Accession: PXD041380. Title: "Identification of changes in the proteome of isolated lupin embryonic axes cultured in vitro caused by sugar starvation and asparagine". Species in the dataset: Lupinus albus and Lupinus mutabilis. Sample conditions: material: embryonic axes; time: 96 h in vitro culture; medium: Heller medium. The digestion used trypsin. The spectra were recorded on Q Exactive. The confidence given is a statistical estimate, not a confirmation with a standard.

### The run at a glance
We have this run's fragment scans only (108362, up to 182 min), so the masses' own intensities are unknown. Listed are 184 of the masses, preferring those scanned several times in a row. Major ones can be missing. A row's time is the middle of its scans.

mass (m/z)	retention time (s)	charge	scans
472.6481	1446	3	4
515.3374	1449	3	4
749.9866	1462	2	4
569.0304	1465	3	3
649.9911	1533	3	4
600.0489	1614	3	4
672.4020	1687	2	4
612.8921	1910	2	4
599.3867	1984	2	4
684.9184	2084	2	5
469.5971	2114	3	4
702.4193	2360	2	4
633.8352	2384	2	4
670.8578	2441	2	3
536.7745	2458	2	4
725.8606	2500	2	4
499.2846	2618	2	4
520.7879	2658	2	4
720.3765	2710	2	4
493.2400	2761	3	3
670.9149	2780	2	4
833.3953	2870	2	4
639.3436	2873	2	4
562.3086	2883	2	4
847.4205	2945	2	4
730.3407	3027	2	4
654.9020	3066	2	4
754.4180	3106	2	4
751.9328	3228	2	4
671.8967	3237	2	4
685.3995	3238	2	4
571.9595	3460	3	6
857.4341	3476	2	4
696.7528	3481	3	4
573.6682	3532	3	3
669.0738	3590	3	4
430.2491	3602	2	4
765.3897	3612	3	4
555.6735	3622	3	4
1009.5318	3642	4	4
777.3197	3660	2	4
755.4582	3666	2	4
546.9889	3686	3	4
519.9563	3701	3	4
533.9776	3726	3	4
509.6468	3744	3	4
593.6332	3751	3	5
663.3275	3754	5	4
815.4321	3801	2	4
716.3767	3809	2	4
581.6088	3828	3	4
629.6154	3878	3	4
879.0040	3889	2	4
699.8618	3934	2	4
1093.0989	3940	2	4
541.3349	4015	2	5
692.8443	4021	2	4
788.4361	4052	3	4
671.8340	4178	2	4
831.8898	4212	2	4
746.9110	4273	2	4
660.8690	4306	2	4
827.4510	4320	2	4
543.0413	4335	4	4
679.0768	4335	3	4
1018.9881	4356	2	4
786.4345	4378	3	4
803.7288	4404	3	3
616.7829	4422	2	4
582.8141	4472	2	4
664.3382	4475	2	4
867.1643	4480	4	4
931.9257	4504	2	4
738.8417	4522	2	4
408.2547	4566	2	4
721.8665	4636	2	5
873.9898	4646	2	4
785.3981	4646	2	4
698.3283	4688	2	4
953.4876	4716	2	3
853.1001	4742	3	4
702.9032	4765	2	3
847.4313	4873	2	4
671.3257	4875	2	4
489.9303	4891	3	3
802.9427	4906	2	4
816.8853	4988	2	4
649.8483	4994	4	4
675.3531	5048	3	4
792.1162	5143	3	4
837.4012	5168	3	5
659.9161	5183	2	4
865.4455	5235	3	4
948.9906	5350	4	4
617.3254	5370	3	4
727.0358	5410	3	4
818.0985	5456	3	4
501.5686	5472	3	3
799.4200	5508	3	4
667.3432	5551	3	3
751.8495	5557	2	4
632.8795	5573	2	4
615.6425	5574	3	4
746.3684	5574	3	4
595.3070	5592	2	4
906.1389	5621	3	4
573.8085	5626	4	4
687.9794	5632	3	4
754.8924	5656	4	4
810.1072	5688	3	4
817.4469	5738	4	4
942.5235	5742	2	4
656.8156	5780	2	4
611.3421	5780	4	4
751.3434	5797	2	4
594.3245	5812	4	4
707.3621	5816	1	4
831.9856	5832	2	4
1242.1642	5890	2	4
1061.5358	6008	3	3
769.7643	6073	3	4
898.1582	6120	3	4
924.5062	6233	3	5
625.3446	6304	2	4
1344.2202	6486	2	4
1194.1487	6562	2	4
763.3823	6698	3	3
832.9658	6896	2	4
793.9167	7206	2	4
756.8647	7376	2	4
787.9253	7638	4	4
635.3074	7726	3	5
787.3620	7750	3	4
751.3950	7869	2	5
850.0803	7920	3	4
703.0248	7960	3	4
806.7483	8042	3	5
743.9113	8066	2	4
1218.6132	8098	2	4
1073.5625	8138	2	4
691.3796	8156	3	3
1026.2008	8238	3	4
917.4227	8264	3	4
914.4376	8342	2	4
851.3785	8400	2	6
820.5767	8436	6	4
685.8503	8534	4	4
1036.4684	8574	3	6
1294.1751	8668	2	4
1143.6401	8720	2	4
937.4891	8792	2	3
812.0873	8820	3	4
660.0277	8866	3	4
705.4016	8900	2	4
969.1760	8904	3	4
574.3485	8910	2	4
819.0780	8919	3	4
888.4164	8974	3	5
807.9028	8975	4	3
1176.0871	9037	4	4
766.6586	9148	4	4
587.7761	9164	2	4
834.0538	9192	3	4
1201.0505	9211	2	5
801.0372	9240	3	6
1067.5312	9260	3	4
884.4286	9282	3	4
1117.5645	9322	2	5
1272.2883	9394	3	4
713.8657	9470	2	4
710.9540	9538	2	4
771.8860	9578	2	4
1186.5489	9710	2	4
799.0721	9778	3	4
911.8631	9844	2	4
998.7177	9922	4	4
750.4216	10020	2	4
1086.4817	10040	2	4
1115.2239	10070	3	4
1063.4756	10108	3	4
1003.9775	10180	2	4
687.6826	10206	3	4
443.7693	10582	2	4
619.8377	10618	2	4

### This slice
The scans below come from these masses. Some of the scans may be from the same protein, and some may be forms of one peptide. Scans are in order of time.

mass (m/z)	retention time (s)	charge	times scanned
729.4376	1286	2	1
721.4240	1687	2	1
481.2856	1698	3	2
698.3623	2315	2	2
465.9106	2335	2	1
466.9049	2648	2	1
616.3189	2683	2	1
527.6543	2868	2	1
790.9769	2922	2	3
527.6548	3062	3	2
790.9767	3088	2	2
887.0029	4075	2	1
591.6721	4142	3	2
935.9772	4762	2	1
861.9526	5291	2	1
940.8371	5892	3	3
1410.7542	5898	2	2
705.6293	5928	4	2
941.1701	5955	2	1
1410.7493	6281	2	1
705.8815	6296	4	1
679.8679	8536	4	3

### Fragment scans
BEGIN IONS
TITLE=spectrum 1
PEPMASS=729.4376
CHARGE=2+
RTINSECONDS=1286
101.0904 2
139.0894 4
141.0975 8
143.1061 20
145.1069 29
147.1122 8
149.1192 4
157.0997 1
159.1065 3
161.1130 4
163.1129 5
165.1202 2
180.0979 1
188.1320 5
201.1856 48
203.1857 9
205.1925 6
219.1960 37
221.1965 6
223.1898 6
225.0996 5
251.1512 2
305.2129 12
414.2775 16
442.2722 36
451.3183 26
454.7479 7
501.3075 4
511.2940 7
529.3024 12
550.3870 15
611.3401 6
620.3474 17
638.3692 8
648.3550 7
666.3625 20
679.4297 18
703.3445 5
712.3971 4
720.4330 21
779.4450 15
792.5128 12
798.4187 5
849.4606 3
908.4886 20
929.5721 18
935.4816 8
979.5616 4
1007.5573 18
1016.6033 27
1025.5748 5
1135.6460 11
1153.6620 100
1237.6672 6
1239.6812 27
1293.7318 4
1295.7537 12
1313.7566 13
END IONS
What it could be:
1) [+304.2054]-HSHIEVK[+304.2054]: 99%
Source protein: Putative soluble epoxide hydrolase (Lalb_Chr03g0029331, A0A6A4QTX0, Lupinus albus)
Labelled peaks: whole tag (305.2129); a_1 (414.2775); b_1 (442.2722); y_1 (451.3183); b_5++ (454.7479); a_2 (501.3075); b_2-H2O (511.2940); b_2 (529.3024); y_2 (550.3870); a_3 (638.3692); b_3-H2O (648.3550); b_3 (666.3625); y_3 (679.4297); precursor-H2O++ (720.4330); b_4 (779.4450); y_4 (792.5128); b_5 (908.4886); y_5 (929.5721); a_6 (979.5616); b_6 (1007.5573); y_6 (1016.6033)

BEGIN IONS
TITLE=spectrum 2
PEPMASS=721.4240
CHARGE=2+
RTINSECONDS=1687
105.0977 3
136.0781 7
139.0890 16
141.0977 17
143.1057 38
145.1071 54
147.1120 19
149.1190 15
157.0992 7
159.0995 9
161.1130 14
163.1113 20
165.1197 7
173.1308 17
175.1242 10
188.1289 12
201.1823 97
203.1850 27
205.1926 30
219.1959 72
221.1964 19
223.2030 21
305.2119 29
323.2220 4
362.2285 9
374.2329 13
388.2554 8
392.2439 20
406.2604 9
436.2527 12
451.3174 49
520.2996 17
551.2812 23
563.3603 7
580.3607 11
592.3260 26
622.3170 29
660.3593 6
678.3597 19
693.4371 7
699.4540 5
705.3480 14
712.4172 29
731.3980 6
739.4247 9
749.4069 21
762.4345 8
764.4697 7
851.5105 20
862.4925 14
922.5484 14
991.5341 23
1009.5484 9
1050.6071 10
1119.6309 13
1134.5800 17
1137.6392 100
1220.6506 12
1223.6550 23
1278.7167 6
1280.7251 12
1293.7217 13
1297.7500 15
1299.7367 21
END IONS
What it could be:
1) [+304.2054]-SQASALEK[+304.2054]: 99%
Source protein: Malate dehydrogenase (MDH2, Q8GZN2, Lupinus albus)
Labelled peaks: whole tag (305.2119); y_4-NH3++ (374.2329); b_1 (392.2439); y_1 (451.3174); b_2 (520.2996); y_2 (580.3607); b_4-H2O (660.3593); y_3 (693.4371); precursor-H2O++ (712.4172); b_5-H2O (731.3980); b_5 (749.4069); y_5 (851.5105); b_6 (862.4925); y_6 (922.5484); b_7 (991.5341); y_7 (1050.6071)

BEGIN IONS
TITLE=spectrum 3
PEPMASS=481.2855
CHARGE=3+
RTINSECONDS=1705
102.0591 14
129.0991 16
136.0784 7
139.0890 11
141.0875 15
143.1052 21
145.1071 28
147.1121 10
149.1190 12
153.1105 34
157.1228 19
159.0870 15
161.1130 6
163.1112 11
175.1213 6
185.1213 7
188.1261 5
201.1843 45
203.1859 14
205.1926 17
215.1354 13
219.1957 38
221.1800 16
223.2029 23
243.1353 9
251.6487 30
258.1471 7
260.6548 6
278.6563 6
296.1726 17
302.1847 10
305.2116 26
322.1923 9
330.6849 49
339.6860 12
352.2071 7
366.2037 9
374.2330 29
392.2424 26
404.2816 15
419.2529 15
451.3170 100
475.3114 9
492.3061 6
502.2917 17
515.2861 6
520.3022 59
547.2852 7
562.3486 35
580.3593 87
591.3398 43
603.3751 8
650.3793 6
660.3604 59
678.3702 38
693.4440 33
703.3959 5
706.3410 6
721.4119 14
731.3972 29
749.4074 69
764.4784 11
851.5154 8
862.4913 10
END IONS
The same neutral mass as scan 2, at another charge and at about the same time. Shared peaks include that scan's b_1, b_2, b_5, b_6, y_1, y_2, y_3 and y_5.
What it could be:
1) [+304.2054]-SQASALEK[+304.2054]: 99%
Source protein: Malate dehydrogenase (MDH2, Q8GZN2, Lupinus albus)
Labelled peaks: internal LE (243.1353); whole tag (305.2116); y_4-NH3++ (374.2330); b_1 (392.2424); y_1 (451.3170); a_2 (492.3061); b_2-H2O (502.2917); b_2 (520.3022); y_2-H2O (562.3486); y_2 (580.3593); b_3 (591.3398); a_4 (650.3793); b_4-H2O (660.3604); b_4 (678.3702); y_3 (693.4440); a_5 (721.4119); b_5-H2O (731.3972); b_5 (749.4074); y_4 (764.4784); y_5 (851.5154); b_6 (862.4913)

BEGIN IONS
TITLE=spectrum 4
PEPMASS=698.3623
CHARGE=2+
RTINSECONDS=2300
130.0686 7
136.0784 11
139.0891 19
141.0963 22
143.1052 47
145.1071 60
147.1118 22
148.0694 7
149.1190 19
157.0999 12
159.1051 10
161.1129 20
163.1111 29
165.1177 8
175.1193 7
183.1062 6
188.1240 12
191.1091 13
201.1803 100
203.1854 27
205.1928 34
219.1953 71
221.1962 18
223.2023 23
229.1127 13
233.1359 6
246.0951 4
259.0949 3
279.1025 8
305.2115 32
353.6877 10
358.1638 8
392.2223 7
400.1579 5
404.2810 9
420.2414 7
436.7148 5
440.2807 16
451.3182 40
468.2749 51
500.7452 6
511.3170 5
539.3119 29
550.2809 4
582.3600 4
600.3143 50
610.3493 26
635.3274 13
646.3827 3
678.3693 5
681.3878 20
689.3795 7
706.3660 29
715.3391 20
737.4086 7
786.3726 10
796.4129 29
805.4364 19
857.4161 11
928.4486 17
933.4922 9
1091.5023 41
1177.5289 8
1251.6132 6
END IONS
What it could be:
1) [+304.2054]-YAAAN[+0.9840]C[+45.9877]K[+304.2054]: 99%
Source protein: Malate dehydrogenase (MDH2, Q8GZN2, Lupinus albus)
Labelled peaks: whole tag (305.2115); a_1 (440.2807); y_1 (451.3182); b_1 (468.2749); a_2 (511.3170); b_2 (539.3119); a_3 (582.3600); y_2 (600.3143); b_3 (610.3493); b_4 (681.3878); y_3 (715.3391); y_4 (786.3726); b_5 (796.4129); y_5 (857.4161); y_6 (928.4486)

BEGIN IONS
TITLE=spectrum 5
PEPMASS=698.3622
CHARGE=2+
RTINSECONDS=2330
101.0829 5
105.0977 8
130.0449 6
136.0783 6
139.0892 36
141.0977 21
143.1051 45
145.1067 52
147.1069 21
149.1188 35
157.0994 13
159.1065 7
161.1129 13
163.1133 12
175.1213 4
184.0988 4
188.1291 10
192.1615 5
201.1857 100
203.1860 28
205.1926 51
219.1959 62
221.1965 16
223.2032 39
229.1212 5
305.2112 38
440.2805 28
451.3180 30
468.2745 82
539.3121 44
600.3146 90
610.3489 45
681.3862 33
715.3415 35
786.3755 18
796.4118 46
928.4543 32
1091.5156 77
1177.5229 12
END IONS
Same precursor as scan 4. The peaks in common include that scan's b_3, b_4, b_5, y_1, y_2, y_3, y_4 and y_6.
What it could be:
1) [+304.2054]-YAAAN[+0.9840]C[+45.9877]K[+304.2054]: 99%
Source protein: Malate dehydrogenase (MDH2, Q8GZN2, Lupinus albus)
Labelled peaks: whole tag (305.2112); a_1 (440.2805); y_1 (451.3180); b_1 (468.2745); b_2 (539.3121); y_2 (600.3146); b_3 (610.3489); b_4 (681.3862); y_3 (715.3415); y_4 (786.3755); b_5 (796.4118); y_6 (928.4543)

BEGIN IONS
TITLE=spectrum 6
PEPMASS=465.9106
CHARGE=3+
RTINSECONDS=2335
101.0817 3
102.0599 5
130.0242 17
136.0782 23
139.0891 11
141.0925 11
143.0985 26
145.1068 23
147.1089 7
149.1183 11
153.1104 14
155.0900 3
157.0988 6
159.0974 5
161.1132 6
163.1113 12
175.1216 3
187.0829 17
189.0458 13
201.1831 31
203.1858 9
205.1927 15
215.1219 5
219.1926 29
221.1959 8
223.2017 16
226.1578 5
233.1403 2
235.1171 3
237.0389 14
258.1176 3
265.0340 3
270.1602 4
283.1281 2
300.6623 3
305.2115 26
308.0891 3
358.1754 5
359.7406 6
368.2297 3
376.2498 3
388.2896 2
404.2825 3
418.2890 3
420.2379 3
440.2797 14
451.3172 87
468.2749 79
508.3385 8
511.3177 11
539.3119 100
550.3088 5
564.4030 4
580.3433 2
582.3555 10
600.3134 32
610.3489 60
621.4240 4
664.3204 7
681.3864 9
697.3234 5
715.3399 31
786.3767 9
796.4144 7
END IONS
The same neutral mass as scan 4, in a different charge state. Shared peaks include that scan's b_2, b_3, b_4, b_5, y_1, y_2, y_3 and y_4.
What it could be:
1) [+304.2054]-YAAAN[+0.9840]C[+45.9877]K[+304.2054]: 99%
Source protein: Malate dehydrogenase (MDH2, Q8GZN2, Lupinus albus)
Labelled peaks: y_2++ (300.6623); whole tag (305.2115); y_3++ (358.1754); a_1 (440.2797); y_1 (451.3172); b_1 (468.2749); a_2 (511.3177); b_2 (539.3119); a_3 (582.3555); y_2 (600.3134); b_3 (610.3489); b_4 (681.3864); y_3 (715.3399); y_4 (786.3767); b_5 (796.4144)

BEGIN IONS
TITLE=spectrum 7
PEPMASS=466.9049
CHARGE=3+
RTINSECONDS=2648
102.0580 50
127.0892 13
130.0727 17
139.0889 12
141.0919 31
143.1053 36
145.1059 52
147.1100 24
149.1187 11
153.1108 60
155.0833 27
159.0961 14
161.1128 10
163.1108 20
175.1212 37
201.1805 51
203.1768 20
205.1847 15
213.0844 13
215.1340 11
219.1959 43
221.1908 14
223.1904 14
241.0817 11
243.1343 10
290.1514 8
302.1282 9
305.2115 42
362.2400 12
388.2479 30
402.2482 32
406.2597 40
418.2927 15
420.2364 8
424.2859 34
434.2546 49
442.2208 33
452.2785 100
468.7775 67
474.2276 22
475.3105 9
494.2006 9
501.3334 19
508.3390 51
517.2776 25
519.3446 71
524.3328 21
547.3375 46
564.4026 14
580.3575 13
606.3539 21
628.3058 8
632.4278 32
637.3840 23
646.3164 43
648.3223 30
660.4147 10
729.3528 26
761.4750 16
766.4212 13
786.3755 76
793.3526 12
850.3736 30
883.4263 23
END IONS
What it could be:
1) [+304.2054]-FPGM[+15.9949]EDNIR: 99%
Source protein: Putative soluble epoxide hydrolase (Lalb_Chr03g0029331, A0A6A4QTX0, Lupinus albus)
Labelled peaks: y_1 (175.1212); whole tag (305.2115); y_3 (402.2482); a_1 (424.2859); b_1 (452.2785); y_4 (517.2776); b_3 (606.3539); y_5-H2O (628.3058); y_5 (646.3164); y_6-CH4SO (729.3528); y_7-CH4SO (786.3755); y_6 (793.3526); y_7 (850.3736); y_8-CH4SO (883.4263)

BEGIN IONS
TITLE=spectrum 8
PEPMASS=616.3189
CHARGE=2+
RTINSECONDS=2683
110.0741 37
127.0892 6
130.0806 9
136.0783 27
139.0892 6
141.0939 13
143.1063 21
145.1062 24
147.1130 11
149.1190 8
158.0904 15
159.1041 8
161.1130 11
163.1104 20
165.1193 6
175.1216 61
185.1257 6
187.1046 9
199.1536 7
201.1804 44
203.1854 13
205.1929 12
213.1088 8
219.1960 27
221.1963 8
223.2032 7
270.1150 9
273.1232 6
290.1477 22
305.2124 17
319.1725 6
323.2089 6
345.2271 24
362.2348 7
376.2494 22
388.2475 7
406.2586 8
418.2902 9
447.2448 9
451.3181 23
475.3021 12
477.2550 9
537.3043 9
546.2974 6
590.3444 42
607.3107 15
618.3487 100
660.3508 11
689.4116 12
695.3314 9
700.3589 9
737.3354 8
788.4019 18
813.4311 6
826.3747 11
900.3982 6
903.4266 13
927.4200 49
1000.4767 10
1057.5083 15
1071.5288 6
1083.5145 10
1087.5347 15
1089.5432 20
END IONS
What it could be:
1) [+304.2054]-TMYLEDR: 95%
Source protein: Putative small GTPase superfamily, P-loop containing nucleoside triphosphate hydrolase (Lalb_Chr11g0075391, A0A6A4PTM1, Lupinus albus)
Labelled peaks: imm(Y) (136.0783); y_1-NH3 (158.0904); y_1 (175.1216); y_2-NH3 (273.1232); y_2 (290.1477); whole tag (305.2124); b_1 (406.2586); b_2 (537.3043); precursor-H2O++ (607.3107); y_5 (695.3314); b_3 (700.3589); y_6 (826.3747); b_6 (1057.5083)
Apparently also in the isolation window: [+304.2054]-AVDVTGPDGANVQGSR [z=3] - y_3 (319.1725); y_5 (546.2974); b_3 (590.3444); b_4 (689.4116); y_8 (788.4019); y_9 (903.4266); y_10 (1000.4767)

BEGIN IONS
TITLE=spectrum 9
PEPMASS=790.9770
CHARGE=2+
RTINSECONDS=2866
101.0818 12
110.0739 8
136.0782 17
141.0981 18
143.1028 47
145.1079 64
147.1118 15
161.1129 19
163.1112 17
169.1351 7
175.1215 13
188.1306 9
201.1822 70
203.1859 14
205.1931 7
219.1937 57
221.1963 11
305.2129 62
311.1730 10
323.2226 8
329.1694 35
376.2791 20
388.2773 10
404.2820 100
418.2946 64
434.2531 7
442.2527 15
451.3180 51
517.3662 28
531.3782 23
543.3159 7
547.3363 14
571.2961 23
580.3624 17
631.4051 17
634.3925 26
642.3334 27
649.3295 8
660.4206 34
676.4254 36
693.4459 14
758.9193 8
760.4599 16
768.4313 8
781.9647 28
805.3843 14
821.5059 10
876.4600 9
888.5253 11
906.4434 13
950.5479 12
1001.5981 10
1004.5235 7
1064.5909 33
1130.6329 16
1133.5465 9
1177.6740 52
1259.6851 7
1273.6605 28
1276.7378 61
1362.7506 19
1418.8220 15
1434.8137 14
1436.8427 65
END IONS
What it could be:
1) [+304.2054]-VINEQLEK[+304.2054]: 99%
Source protein: Methylenetetrahydrofolate reductase (Lalb_Chr03g0037991, A0A6A4QTG7, Lupinus albus)
Labelled peaks: whole tag (305.2129); b_1 (404.2820); y_1 (451.3180); b_2 (517.3662); y_2 (580.3624); b_3 (631.4051); y_3-NH3 (676.4254); y_3 (693.4459); y_4 (821.5059); y_5 (950.5479); b_6 (1001.5981); y_6 (1064.5909); b_7 (1130.6329); y_7 (1177.6740)

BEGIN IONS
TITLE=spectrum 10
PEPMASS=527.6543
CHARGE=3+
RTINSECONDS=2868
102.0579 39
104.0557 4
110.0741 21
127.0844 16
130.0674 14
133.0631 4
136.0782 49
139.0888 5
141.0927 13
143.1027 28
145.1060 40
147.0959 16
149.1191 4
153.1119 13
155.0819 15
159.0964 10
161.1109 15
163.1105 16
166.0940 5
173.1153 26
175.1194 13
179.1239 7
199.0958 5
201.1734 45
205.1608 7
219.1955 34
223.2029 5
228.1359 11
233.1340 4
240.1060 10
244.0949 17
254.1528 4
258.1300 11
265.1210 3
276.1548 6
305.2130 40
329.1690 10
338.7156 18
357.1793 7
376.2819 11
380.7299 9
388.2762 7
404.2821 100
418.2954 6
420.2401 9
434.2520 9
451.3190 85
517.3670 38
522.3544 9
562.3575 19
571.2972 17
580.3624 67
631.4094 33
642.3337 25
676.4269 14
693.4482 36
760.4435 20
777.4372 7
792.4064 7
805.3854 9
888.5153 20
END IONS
The same neutral mass as scan 9, in a different charge state and at about the same time. The peaks in common include that scan's b_1, b_2, b_3, y_1, y_2 and y_3.
What it could be:
1) [+304.2054]-VINEQLEK[+304.2054]: 99%
Source protein: Methylenetetrahydrofolate reductase (Lalb_Chr03g0037991, A0A6A4QTG7, Lupinus albus)
Labelled peaks: whole tag (305.2130); y_3-NH3++ (338.7156); internal INE (357.1793); b_1 (404.2821); y_1 (451.3190); b_2 (517.3670); y_2-H2O (562.3575); y_2 (580.3624); b_3 (631.4094); y_3-NH3 (676.4269); y_3 (693.4482); b_5 (888.5153)

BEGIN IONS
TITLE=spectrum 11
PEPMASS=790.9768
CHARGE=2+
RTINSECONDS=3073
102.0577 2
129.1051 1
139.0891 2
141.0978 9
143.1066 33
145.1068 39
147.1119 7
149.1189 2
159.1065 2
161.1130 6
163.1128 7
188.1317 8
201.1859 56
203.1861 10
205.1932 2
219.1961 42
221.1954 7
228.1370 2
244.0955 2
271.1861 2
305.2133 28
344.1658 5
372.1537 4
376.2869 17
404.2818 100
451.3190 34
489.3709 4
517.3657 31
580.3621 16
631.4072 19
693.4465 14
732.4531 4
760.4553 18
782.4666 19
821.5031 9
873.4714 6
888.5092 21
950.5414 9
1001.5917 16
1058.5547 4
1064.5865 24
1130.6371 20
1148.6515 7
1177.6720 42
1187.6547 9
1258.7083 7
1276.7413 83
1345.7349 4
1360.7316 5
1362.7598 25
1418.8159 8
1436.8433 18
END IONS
The same precursor as scan 9, but 3 min later. The peaks in common include scan 9's b_7, y_1, y_2, y_3, y_4, y_5, y_6 and y_7.
What it could be:
1) [+304.2054]-VINEQLEK[+304.2054]: 99%
Source protein: Methylenetetrahydrofolate reductase (Lalb_Chr03g0037991, A0A6A4QTG7, Lupinus albus)
Labelled peaks: whole tag (305.2133); internal NEQ (372.1537); a_1 (376.2869); b_1 (404.2818); y_1 (451.3190); a_2 (489.3709); b_2 (517.3657); y_2 (580.3621); b_3 (631.4072); y_3 (693.4465); a_4 (732.4531); b_4 (760.4553); precursor-NH3++ (782.4666); y_4 (821.5031); b_5 (888.5092); y_5 (950.5414); b_6 (1001.5917); y_6 (1064.5865); b_7 (1130.6371); y_7 (1177.6720)

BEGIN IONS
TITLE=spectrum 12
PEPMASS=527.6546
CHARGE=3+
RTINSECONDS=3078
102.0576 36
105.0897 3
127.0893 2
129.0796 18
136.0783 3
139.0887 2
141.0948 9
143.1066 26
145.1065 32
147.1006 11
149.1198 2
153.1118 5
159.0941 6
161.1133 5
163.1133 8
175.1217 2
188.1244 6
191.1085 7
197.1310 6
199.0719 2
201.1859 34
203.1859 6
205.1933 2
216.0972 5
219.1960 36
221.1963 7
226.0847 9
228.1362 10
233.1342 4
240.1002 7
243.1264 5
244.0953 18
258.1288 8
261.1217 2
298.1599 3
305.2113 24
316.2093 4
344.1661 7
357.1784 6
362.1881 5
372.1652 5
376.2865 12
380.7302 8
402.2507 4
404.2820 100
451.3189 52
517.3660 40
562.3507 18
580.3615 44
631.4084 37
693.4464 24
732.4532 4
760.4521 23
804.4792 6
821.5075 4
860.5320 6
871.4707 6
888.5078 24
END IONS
The same precursor as scan 10, but 4 min later. Shared peaks include scan 10's b_1, b_2, b_3, b_5, y_1, y_2 and y_3.
What it could be:
1) [+304.2054]-VINEQLEK[+304.2054]: 99%
Source protein: Methylenetetrahydrofolate reductase (Lalb_Chr03g0037991, A0A6A4QTG7, Lupinus albus)
Labelled peaks: internal NE-CO (216.0972); internal NE-H2O (226.0847); internal IN (228.1362); internal NE (244.0953); whole tag (305.2113); internal INE (357.1784); a_1 (376.2865); y_4-H2O++ (402.2507); b_1 (404.2820); y_1 (451.3189); b_2 (517.3660); y_2-H2O (562.3507); y_2 (580.3615); b_3 (631.4084); y_3 (693.4464); a_4 (732.4532); b_4 (760.4521); y_4-NH3 (804.4792); y_4 (821.5075); b_5 (888.5078)

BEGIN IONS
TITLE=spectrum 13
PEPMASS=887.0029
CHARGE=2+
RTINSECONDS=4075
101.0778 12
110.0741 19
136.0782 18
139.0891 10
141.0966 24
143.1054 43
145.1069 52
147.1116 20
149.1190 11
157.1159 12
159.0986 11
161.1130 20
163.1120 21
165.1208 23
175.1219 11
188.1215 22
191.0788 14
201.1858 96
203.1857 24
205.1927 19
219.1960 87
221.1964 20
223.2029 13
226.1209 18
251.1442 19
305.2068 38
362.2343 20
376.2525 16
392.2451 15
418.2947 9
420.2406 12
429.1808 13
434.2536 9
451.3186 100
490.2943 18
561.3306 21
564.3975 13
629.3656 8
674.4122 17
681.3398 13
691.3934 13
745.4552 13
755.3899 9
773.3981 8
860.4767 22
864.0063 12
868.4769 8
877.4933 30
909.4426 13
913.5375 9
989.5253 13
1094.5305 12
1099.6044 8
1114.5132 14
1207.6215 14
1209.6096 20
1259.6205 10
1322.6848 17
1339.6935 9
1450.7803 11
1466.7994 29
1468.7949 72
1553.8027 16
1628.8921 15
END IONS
What it could be:
1) [+304.2054]-GQALADEYGIK[+304.2054]: 99%
Source protein: Putative small monomeric GTPase (Lalb_Chr20g0113201, A0A6A5N1X0, Lupinus albus)
Labelled peaks: imm(Y) (136.0782); b_1 (362.2343); y_1 (451.3186); b_2 (490.2943); b_3 (561.3306); y_2 (564.3975); b_4 (674.4122); b_5 (745.4552); b_6 (860.4767); y_5 (913.5375); b_7 (989.5253); y_7 (1099.6044); b_9 (1209.6096); b_10 (1322.6848)

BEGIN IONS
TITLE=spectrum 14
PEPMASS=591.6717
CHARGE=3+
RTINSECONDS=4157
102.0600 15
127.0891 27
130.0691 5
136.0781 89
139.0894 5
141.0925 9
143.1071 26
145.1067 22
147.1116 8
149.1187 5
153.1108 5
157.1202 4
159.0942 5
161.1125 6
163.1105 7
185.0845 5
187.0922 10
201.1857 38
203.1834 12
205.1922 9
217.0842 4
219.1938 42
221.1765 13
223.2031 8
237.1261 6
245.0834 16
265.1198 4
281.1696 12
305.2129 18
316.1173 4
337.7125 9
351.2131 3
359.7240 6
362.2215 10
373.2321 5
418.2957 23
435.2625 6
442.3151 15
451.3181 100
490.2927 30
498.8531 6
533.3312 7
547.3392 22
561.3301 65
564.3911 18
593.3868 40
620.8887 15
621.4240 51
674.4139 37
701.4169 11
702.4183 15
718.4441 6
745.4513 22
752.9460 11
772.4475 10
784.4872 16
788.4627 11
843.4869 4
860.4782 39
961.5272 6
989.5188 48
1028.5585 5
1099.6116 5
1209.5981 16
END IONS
The same neutral mass as scan 13, at another charge. The peaks in common include that scan's b_2, b_3, b_4, b_5, b_6, b_7, b_9 and y_1.
What it could be:
1) [+304.2054]-GQALADEYGIK[+304.2054]: 99%
Source protein: Putative small monomeric GTPase (Lalb_Chr20g0113201, A0A6A5N1X0, Lupinus albus)
Labelled peaks: imm(Y) (136.0781); whole tag (305.2129); y_1 (451.3181); b_2 (490.2927); a_3 (533.3312); b_3 (561.3301); y_3 (621.4240); b_4 (674.4139); b_5 (745.4513); y_4 (784.4872); b_6 (860.4782); a_7 (961.5272); b_7 (989.5188); y_6 (1028.5585); b_9 (1209.5981)

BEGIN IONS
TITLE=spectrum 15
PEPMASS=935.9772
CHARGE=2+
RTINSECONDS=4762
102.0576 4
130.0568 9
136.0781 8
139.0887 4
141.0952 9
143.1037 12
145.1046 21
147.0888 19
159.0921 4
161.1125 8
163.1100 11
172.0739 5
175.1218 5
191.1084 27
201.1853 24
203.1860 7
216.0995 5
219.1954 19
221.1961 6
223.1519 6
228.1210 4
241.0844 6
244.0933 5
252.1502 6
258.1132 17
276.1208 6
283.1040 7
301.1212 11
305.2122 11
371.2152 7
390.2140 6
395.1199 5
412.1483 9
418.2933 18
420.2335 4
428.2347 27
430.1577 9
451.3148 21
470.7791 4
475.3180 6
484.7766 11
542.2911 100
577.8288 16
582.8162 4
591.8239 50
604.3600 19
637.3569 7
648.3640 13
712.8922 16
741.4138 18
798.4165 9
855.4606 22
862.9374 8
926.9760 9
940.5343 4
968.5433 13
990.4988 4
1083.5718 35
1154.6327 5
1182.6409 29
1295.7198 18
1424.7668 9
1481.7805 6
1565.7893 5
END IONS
What it could be:
1) [+304.2054]-LGEHNIDVLEGNEQ: 99%
Source protein: Trypsin (P00761, Sus scrofa), a common contaminant
Labelled peaks: internal NE-CO (216.0995); internal NE (244.0933); y_2 (276.1208); whole tag (305.2122); b_1 (418.2933); y_4-NH3 (430.1577); b_2 (475.3180); b_7++ (542.2911); b_8-H2O++ (582.8162); b_8++ (591.8239); b_3 (604.3600); b_9++ (648.3640); b_10++ (712.8922); b_4 (741.4138); b_12++ (798.4165); b_5 (855.4606); b_13++ (862.9374); precursor-H2O++ (926.9760); b_6 (968.5433); b_7 (1083.5718); b_8 (1182.6409); b_9 (1295.7198); b_10 (1424.7668); b_11 (1481.7805)

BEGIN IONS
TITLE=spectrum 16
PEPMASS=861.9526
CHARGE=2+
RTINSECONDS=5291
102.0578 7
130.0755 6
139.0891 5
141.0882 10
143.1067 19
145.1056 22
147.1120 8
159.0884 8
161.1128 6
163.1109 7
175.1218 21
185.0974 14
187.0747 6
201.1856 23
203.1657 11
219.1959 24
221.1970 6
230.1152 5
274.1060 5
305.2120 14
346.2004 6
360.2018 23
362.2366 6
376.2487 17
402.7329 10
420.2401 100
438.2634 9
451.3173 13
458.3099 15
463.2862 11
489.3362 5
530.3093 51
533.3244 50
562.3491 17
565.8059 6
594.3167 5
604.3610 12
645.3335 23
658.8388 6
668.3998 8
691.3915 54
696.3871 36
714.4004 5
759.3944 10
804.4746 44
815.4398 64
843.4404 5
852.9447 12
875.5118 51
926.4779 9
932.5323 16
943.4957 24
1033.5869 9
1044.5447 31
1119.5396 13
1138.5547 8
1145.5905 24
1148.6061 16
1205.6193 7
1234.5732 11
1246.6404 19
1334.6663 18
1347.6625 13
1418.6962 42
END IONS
What it could be:
1) [+304.2054]-ALDMNTAEDAIVR: 65%
Source protein: cysteine-dependent adenosine diphosphate thiazole synthase (Lalb_Chr03g0030131, A0A6A4QSC7, Lupinus albus), if the peptide is right
Labelled peaks: y_1 (175.1218); whole tag (305.2120); b_1 (376.2487); y_4 (458.3099); b_2 (489.3362); b_3 (604.3610); precursor-H2O++ (852.9447); y_10 (1119.5396); y_11 (1234.5732); y_12 (1347.6625)

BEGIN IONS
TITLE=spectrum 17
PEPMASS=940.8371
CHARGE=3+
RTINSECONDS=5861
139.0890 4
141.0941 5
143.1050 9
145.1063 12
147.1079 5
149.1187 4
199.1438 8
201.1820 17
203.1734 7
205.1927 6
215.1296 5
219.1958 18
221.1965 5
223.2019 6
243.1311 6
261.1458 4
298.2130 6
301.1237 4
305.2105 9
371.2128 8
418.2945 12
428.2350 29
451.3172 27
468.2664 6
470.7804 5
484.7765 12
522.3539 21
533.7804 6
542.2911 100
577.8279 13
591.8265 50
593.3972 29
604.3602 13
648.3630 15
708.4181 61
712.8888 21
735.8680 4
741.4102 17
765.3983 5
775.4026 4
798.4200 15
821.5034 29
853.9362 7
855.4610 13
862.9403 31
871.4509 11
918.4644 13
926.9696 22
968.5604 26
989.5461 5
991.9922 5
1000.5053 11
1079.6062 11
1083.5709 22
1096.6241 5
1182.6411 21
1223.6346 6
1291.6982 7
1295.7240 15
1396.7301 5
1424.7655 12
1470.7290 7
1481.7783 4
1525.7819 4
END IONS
Against scan 15, this peptide measures about 949.55 Da heavier. Shared peaks include scan 15's b_8++, b_9, b_9++, b_10, b_10++, b_11, b_12++ and b_13++.
What it could be:
1) [+304.2054]-LGEHNIDVLEGNEQFIN[+0.9840]AAK[+304.2054]: 99%
Source protein: Trypsin (P00761, Sus scrofa), a common contaminant
Labelled peaks: whole tag (305.2105); b_4++ (371.2128); b_1 (418.2945); b_5++ (428.2350); y_1 (451.3172); b_6++ (484.7765); y_2 (522.3539); b_7-NH3++ (533.7804); b_7++ (542.2911); b_8++ (591.8265); y_3 (593.3972); b_3 (604.3602); b_9++ (648.3630); y_4 (708.4181); b_10++ (712.8888); b_12++ (798.4200); y_5 (821.5034); b_13-H2O++ (853.9362); b_5 (855.4610); b_13++ (862.9403); b_14-NH3++ (918.4644); b_14++ (926.9696); b_15-NH3++ (991.9922); b_15++ (1000.5053); y_7-NH3 (1079.6062); b_7 (1083.5709); y_7 (1096.6241); b_8 (1182.6411); b_9 (1295.7240); y_10 (1396.7301); b_10 (1424.7655); b_11 (1481.7783); y_11 (1525.7819)

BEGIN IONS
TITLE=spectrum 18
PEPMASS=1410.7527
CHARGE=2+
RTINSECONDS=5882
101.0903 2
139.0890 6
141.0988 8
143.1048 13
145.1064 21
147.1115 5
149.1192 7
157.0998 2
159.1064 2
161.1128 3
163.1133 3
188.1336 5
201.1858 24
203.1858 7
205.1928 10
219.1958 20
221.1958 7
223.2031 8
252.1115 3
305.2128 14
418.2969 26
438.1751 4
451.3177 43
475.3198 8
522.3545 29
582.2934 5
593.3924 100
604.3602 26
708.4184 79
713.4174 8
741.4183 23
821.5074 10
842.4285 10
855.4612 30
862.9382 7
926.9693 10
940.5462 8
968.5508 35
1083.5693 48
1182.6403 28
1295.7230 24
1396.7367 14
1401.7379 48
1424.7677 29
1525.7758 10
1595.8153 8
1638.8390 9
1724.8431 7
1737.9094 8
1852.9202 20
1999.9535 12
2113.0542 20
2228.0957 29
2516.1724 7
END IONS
The same neutral mass as scan 17, in a different charge state and at about the same time. The peaks in common include scan 17's b_14++, y_1, y_2, y_3, y_4, y_5, y_10 and y_11.
What it could be:
1) [+304.2054]-LGEHNIDVLEGNEQFIN[+0.9840]AAK[+304.2054]: 99%
Source protein: Trypsin (P00761, Sus scrofa), a common contaminant
Labelled peaks: whole tag (305.2128); b_1 (418.2969); internal GEHN (438.1751); y_1 (451.3177); b_2 (475.3198); y_2 (522.3545); y_3 (593.3924); b_3 (604.3602); y_4 (708.4184); b_4 (741.4183); y_5 (821.5074); b_5 (855.4612); b_13++ (862.9382); b_14++ (926.9693); a_6 (940.5462); b_6 (968.5508); b_7 (1083.5693); b_8 (1182.6403); b_9 (1295.7230); y_10 (1396.7367); precursor-H2O++ (1401.7379); b_10 (1424.7677); y_11 (1525.7758); b_12 (1595.8153); y_13 (1737.9094); b_14 (1852.9202); b_17 (2228.0957)

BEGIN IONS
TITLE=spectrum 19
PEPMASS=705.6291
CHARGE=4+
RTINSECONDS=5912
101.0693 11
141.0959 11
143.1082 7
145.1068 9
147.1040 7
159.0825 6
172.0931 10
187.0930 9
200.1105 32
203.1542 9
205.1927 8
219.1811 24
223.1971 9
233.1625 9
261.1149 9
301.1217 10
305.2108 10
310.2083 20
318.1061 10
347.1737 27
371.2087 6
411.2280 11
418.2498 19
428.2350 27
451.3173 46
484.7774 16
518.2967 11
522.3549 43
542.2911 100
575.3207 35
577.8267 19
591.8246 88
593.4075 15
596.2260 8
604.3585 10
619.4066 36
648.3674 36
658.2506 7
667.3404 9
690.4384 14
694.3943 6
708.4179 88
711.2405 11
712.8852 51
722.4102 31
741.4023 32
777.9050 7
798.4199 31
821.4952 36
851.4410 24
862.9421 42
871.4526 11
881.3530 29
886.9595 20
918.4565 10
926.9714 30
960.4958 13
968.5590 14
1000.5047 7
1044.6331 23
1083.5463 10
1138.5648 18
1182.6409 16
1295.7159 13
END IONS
Against scan 17, the neutral mass is about 1.00 Da lighter. The peaks in common include that scan's b_9++, b_10++, b_12++, b_13++, b_14++, b_15++, y_1 and y_2.
What it could be:
1) [+304.2054]-LGEHNIDVLEGNEQFINAAK[+304.2054]: 90%
Source protein: Trypsin (P00761, Sus scrofa), a common contaminant
Labelled peaks: imm(Q) (101.0693); whole tag (305.2108); b_5++ (428.2350); y_1 (451.3173); b_6++ (484.7774); y_2 (522.3549); b_7++ (542.2911); b_8++ (591.8246); b_3 (604.3585); b_9++ (648.3674); b_10++ (712.8852); b_11++ (741.4023); b_12++ (798.4199); b_13++ (862.9421); b_14-NH3++ (918.4565); b_14++ (926.9714); b_15++ (1000.5047); b_8 (1182.6409); b_9 (1295.7159)

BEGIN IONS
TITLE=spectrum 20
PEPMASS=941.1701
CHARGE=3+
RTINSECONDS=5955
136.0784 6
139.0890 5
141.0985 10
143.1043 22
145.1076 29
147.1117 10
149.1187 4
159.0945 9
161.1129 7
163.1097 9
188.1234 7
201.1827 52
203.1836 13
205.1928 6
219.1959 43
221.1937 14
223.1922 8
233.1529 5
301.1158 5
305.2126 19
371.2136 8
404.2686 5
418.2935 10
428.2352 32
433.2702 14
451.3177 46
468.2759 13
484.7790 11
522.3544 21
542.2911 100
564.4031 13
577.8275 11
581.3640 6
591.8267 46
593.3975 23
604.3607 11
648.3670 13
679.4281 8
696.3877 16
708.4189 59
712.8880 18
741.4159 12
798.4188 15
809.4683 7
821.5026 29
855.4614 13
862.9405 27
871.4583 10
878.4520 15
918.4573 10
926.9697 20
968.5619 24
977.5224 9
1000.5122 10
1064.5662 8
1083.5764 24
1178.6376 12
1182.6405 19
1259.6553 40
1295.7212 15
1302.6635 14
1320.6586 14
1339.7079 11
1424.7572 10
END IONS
What it could be:
1) [+304.2054]-LGEHNIDVLEGNEQFIN[+0.9840]AAK[+304.2054] via the M+1 peak: 90%
Source protein: Trypsin (P00761, Sus scrofa), a common contaminant
Labelled peaks: internal EGN (301.1158); whole tag (305.2126); b_4++ (371.2136); b_1 (418.2935); b_5++ (428.2352); y_1 (451.3177); b_6++ (484.7790); y_2 (522.3544); b_7++ (542.2911); b_8++ (591.8267); y_3 (593.3975); b_3 (604.3607); b_9++ (648.3670); y_4 (708.4189); b_10++ (712.8880); b_4 (741.4159); b_12++ (798.4188); y_5 (821.5026); b_5 (855.4614); b_13++ (862.9405); b_14-NH3++ (918.4573); b_14++ (926.9697); b_15++ (1000.5122); b_7 (1083.5764); b_8 (1182.6405); b_9 (1295.7212); y_9 (1339.7079); b_10 (1424.7572)

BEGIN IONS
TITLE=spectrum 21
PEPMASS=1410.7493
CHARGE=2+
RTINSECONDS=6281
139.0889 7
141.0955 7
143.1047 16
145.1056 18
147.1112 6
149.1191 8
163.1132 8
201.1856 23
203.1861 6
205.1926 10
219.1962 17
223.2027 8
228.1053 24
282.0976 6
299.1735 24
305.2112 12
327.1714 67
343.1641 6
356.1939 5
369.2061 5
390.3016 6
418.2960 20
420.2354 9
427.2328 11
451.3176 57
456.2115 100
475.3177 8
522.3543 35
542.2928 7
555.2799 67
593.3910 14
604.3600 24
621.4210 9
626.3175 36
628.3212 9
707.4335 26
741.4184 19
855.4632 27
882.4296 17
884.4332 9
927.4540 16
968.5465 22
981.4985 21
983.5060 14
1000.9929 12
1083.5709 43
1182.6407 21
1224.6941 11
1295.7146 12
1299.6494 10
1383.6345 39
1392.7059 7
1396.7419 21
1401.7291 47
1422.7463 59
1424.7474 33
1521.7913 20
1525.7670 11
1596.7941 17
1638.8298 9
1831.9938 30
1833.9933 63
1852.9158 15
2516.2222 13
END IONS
The same neutral mass as scan 17, at another charge, but 7 min later. A modification may sit on another residue here, which would move the fragments between the two sites. Recurring here: that scan's b_7, b_8, b_9, y_1, y_2, y_3, y_10 and y_11.
What it could be:
1) [+304.2054]-LGEHNIDVLEGN[+0.9840]EQFINAAK[+304.2054]: 95%
Source protein: Trypsin (P00761, Sus scrofa), a common contaminant
Labelled peaks: internal INA (299.1735); whole tag (305.2112); a_1 (390.3016); b_1 (418.2960); y_1 (451.3176); b_2 (475.3177); y_2 (522.3543); y_3 (593.3910); b_3 (604.3600); y_4 (707.4335); b_4 (741.4184); b_5 (855.4632); b_14++ (927.4540); b_6 (968.5465); b_15++ (1000.9929); b_7 (1083.5709); b_8 (1182.6407); y_8 (1224.6941); b_9 (1295.7146); y_10 (1396.7419); y_11 (1525.7670)

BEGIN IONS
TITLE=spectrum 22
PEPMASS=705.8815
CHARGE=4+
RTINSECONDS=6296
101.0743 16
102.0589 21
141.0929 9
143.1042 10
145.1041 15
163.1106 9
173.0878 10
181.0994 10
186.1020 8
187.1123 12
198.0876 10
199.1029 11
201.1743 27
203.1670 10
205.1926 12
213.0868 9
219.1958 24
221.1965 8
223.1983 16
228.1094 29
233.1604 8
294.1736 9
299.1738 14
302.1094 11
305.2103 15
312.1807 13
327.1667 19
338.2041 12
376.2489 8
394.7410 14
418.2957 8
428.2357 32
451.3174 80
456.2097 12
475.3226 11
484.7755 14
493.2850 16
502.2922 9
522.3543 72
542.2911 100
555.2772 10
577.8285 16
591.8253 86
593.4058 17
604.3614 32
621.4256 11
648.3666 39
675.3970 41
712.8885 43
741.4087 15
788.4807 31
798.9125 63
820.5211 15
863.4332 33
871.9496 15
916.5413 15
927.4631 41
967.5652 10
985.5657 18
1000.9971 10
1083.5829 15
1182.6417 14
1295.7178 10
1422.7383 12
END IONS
The same neutral mass as scan 18, in a different charge state, but 7 min later. A modification may sit on another residue here, which would move the fragments between the two sites. The peaks in common include scan 18's b_1, b_2, b_3, b_7, b_8, b_9, y_1 and y_2.
What it could be:
1) [+304.2054]-LGEHNIDVLEGN[+0.9840]EQFINAAK[+304.2054]: 95%
Source protein: Trypsin (P00761, Sus scrofa), a common contaminant
Labelled peaks: internal INA (299.1738); whole tag (305.2103); b_1 (418.2957); b_5++ (428.2357); y_1 (451.3174); b_2 (475.3226); b_6++ (484.7755); y_2 (522.3543); b_7++ (542.2911); b_8++ (591.8253); b_3 (604.3614); b_9++ (648.3666); b_10++ (712.8885); b_12++ (798.9125); y_5 (820.5211); b_13++ (863.4332); b_14++ (927.4631); b_15++ (1000.9971); b_7 (1083.5829); b_8 (1182.6417); b_9 (1295.7178)

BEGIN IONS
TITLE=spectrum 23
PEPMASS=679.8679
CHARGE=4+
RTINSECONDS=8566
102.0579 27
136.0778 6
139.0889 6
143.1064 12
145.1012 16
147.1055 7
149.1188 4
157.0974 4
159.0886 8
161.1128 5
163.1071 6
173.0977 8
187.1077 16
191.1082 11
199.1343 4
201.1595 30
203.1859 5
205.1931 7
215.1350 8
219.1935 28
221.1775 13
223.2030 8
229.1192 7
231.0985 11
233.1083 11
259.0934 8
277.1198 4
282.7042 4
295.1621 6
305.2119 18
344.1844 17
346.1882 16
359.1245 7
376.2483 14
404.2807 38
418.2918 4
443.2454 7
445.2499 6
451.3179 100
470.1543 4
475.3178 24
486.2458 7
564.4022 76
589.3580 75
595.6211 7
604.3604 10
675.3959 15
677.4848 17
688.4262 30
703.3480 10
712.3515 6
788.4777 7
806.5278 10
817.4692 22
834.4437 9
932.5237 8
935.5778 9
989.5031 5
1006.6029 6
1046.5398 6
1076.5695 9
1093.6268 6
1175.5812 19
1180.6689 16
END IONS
What it could be: unidentified

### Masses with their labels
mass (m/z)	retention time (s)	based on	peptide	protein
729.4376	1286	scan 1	[+304.2054]-HSHIEVK[+304.2054]	Putative soluble epoxide hydrolase (A0A6A4QTX0)
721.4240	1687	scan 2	[+304.2054]-SQASALEK[+304.2054]	MDH2
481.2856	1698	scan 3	[+304.2054]-SQASALEK[+304.2054]	MDH2
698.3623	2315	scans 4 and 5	[+304.2054]-YAAAN[+0.9840]C[+45.9877]K[+304.2054]	MDH2
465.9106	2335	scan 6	[+304.2054]-YAAAN[+0.9840]C[+45.9877]K[+304.2054]	MDH2
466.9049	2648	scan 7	[+304.2054]-FPGM[+15.9949]EDNIR	Putative soluble epoxide hydrolase (A0A6A4QTX0)
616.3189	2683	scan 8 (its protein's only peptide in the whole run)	[+304.2054]-TMYLEDR	Putative small GTPase superfamily, P-loop containing nucleoside triphosphate hydrolase (A0A6A4PTM1) (rests on one peptide)
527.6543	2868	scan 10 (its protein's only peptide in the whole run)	[+304.2054]-VINEQLEK[+304.2054]	Methylenetetrahydrofolate reductase (A0A6A4QTG7) (rests on one peptide)
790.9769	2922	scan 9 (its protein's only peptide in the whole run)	[+304.2054]-VINEQLEK[+304.2054]	Methylenetetrahydrofolate reductase (A0A6A4QTG7) (rests on one peptide)
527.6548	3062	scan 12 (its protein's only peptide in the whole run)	[+304.2054]-VINEQLEK[+304.2054]	Methylenetetrahydrofolate reductase (A0A6A4QTG7) (rests on one peptide)
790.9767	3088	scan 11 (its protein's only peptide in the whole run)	[+304.2054]-VINEQLEK[+304.2054]	Methylenetetrahydrofolate reductase (A0A6A4QTG7) (rests on one peptide)
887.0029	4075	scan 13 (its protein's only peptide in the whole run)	[+304.2054]-GQALADEYGIK[+304.2054]	Putative small monomeric GTPase (A0A6A5N1X0) (rests on one peptide)
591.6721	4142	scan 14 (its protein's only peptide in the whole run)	[+304.2054]-GQALADEYGIK[+304.2054]	Putative small monomeric GTPase (A0A6A5N1X0) (rests on one peptide)
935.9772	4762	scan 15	[+304.2054]-LGEHNIDVLEGNEQ	Trypsin (P00761) of Sus scrofa, a contaminant
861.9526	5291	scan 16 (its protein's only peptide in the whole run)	[+304.2054]-ALDMNTAEDAIVR (uncertain)	cysteine-dependent adenosine diphosphate thiazole synthase (A0A6A4QSC7), if the peptide is right (rests on one peptide)
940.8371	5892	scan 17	[+304.2054]-LGEHNIDVLEGNEQFIN[+0.9840]AAK[+304.2054]	Trypsin (P00761) of Sus scrofa, a contaminant
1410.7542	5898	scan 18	[+304.2054]-LGEHNIDVLEGNEQFIN[+0.9840]AAK[+304.2054]	Trypsin (P00761) of Sus scrofa, a contaminant
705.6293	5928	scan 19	[+304.2054]-LGEHNIDVLEGNEQFINAAK[+304.2054]	Trypsin (P00761) of Sus scrofa, a contaminant
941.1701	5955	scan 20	[+304.2054]-LGEHNIDVLEGNEQFIN[+0.9840]AAK[+304.2054] via the M+1 peak	Trypsin (P00761) of Sus scrofa, a contaminant
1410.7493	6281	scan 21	[+304.2054]-LGEHNIDVLEGN[+0.9840]EQFINAAK[+304.2054]	Trypsin (P00761) of Sus scrofa, a contaminant
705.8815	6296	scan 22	[+304.2054]-LGEHNIDVLEGN[+0.9840]EQFINAAK[+304.2054]	Trypsin (P00761) of Sus scrofa, a contaminant
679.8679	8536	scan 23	not assigned	-

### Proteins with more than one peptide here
- Scans 1 and 7: 2 peptides of Putative soluble epoxide hydrolase (Lalb_Chr03g0029331, A0A6A4QTX0, Lupinus albus). These scans cover residues 6-12 and 262-270 of its 314 residues.
- Scans 2, 3, 4, 5 and 6: 2 peptides of Malate dehydrogenase (MDH2, Q8GZN2, Lupinus albus). These scans cover residues 112-126 of its 332 residues.
- Scans 15, 17, 18, 19, 20, 21 and 22: 2 peptides of Trypsin (P00761, Sus scrofa), a common contaminant. These scans cover residues 58-77 of its 231 residues.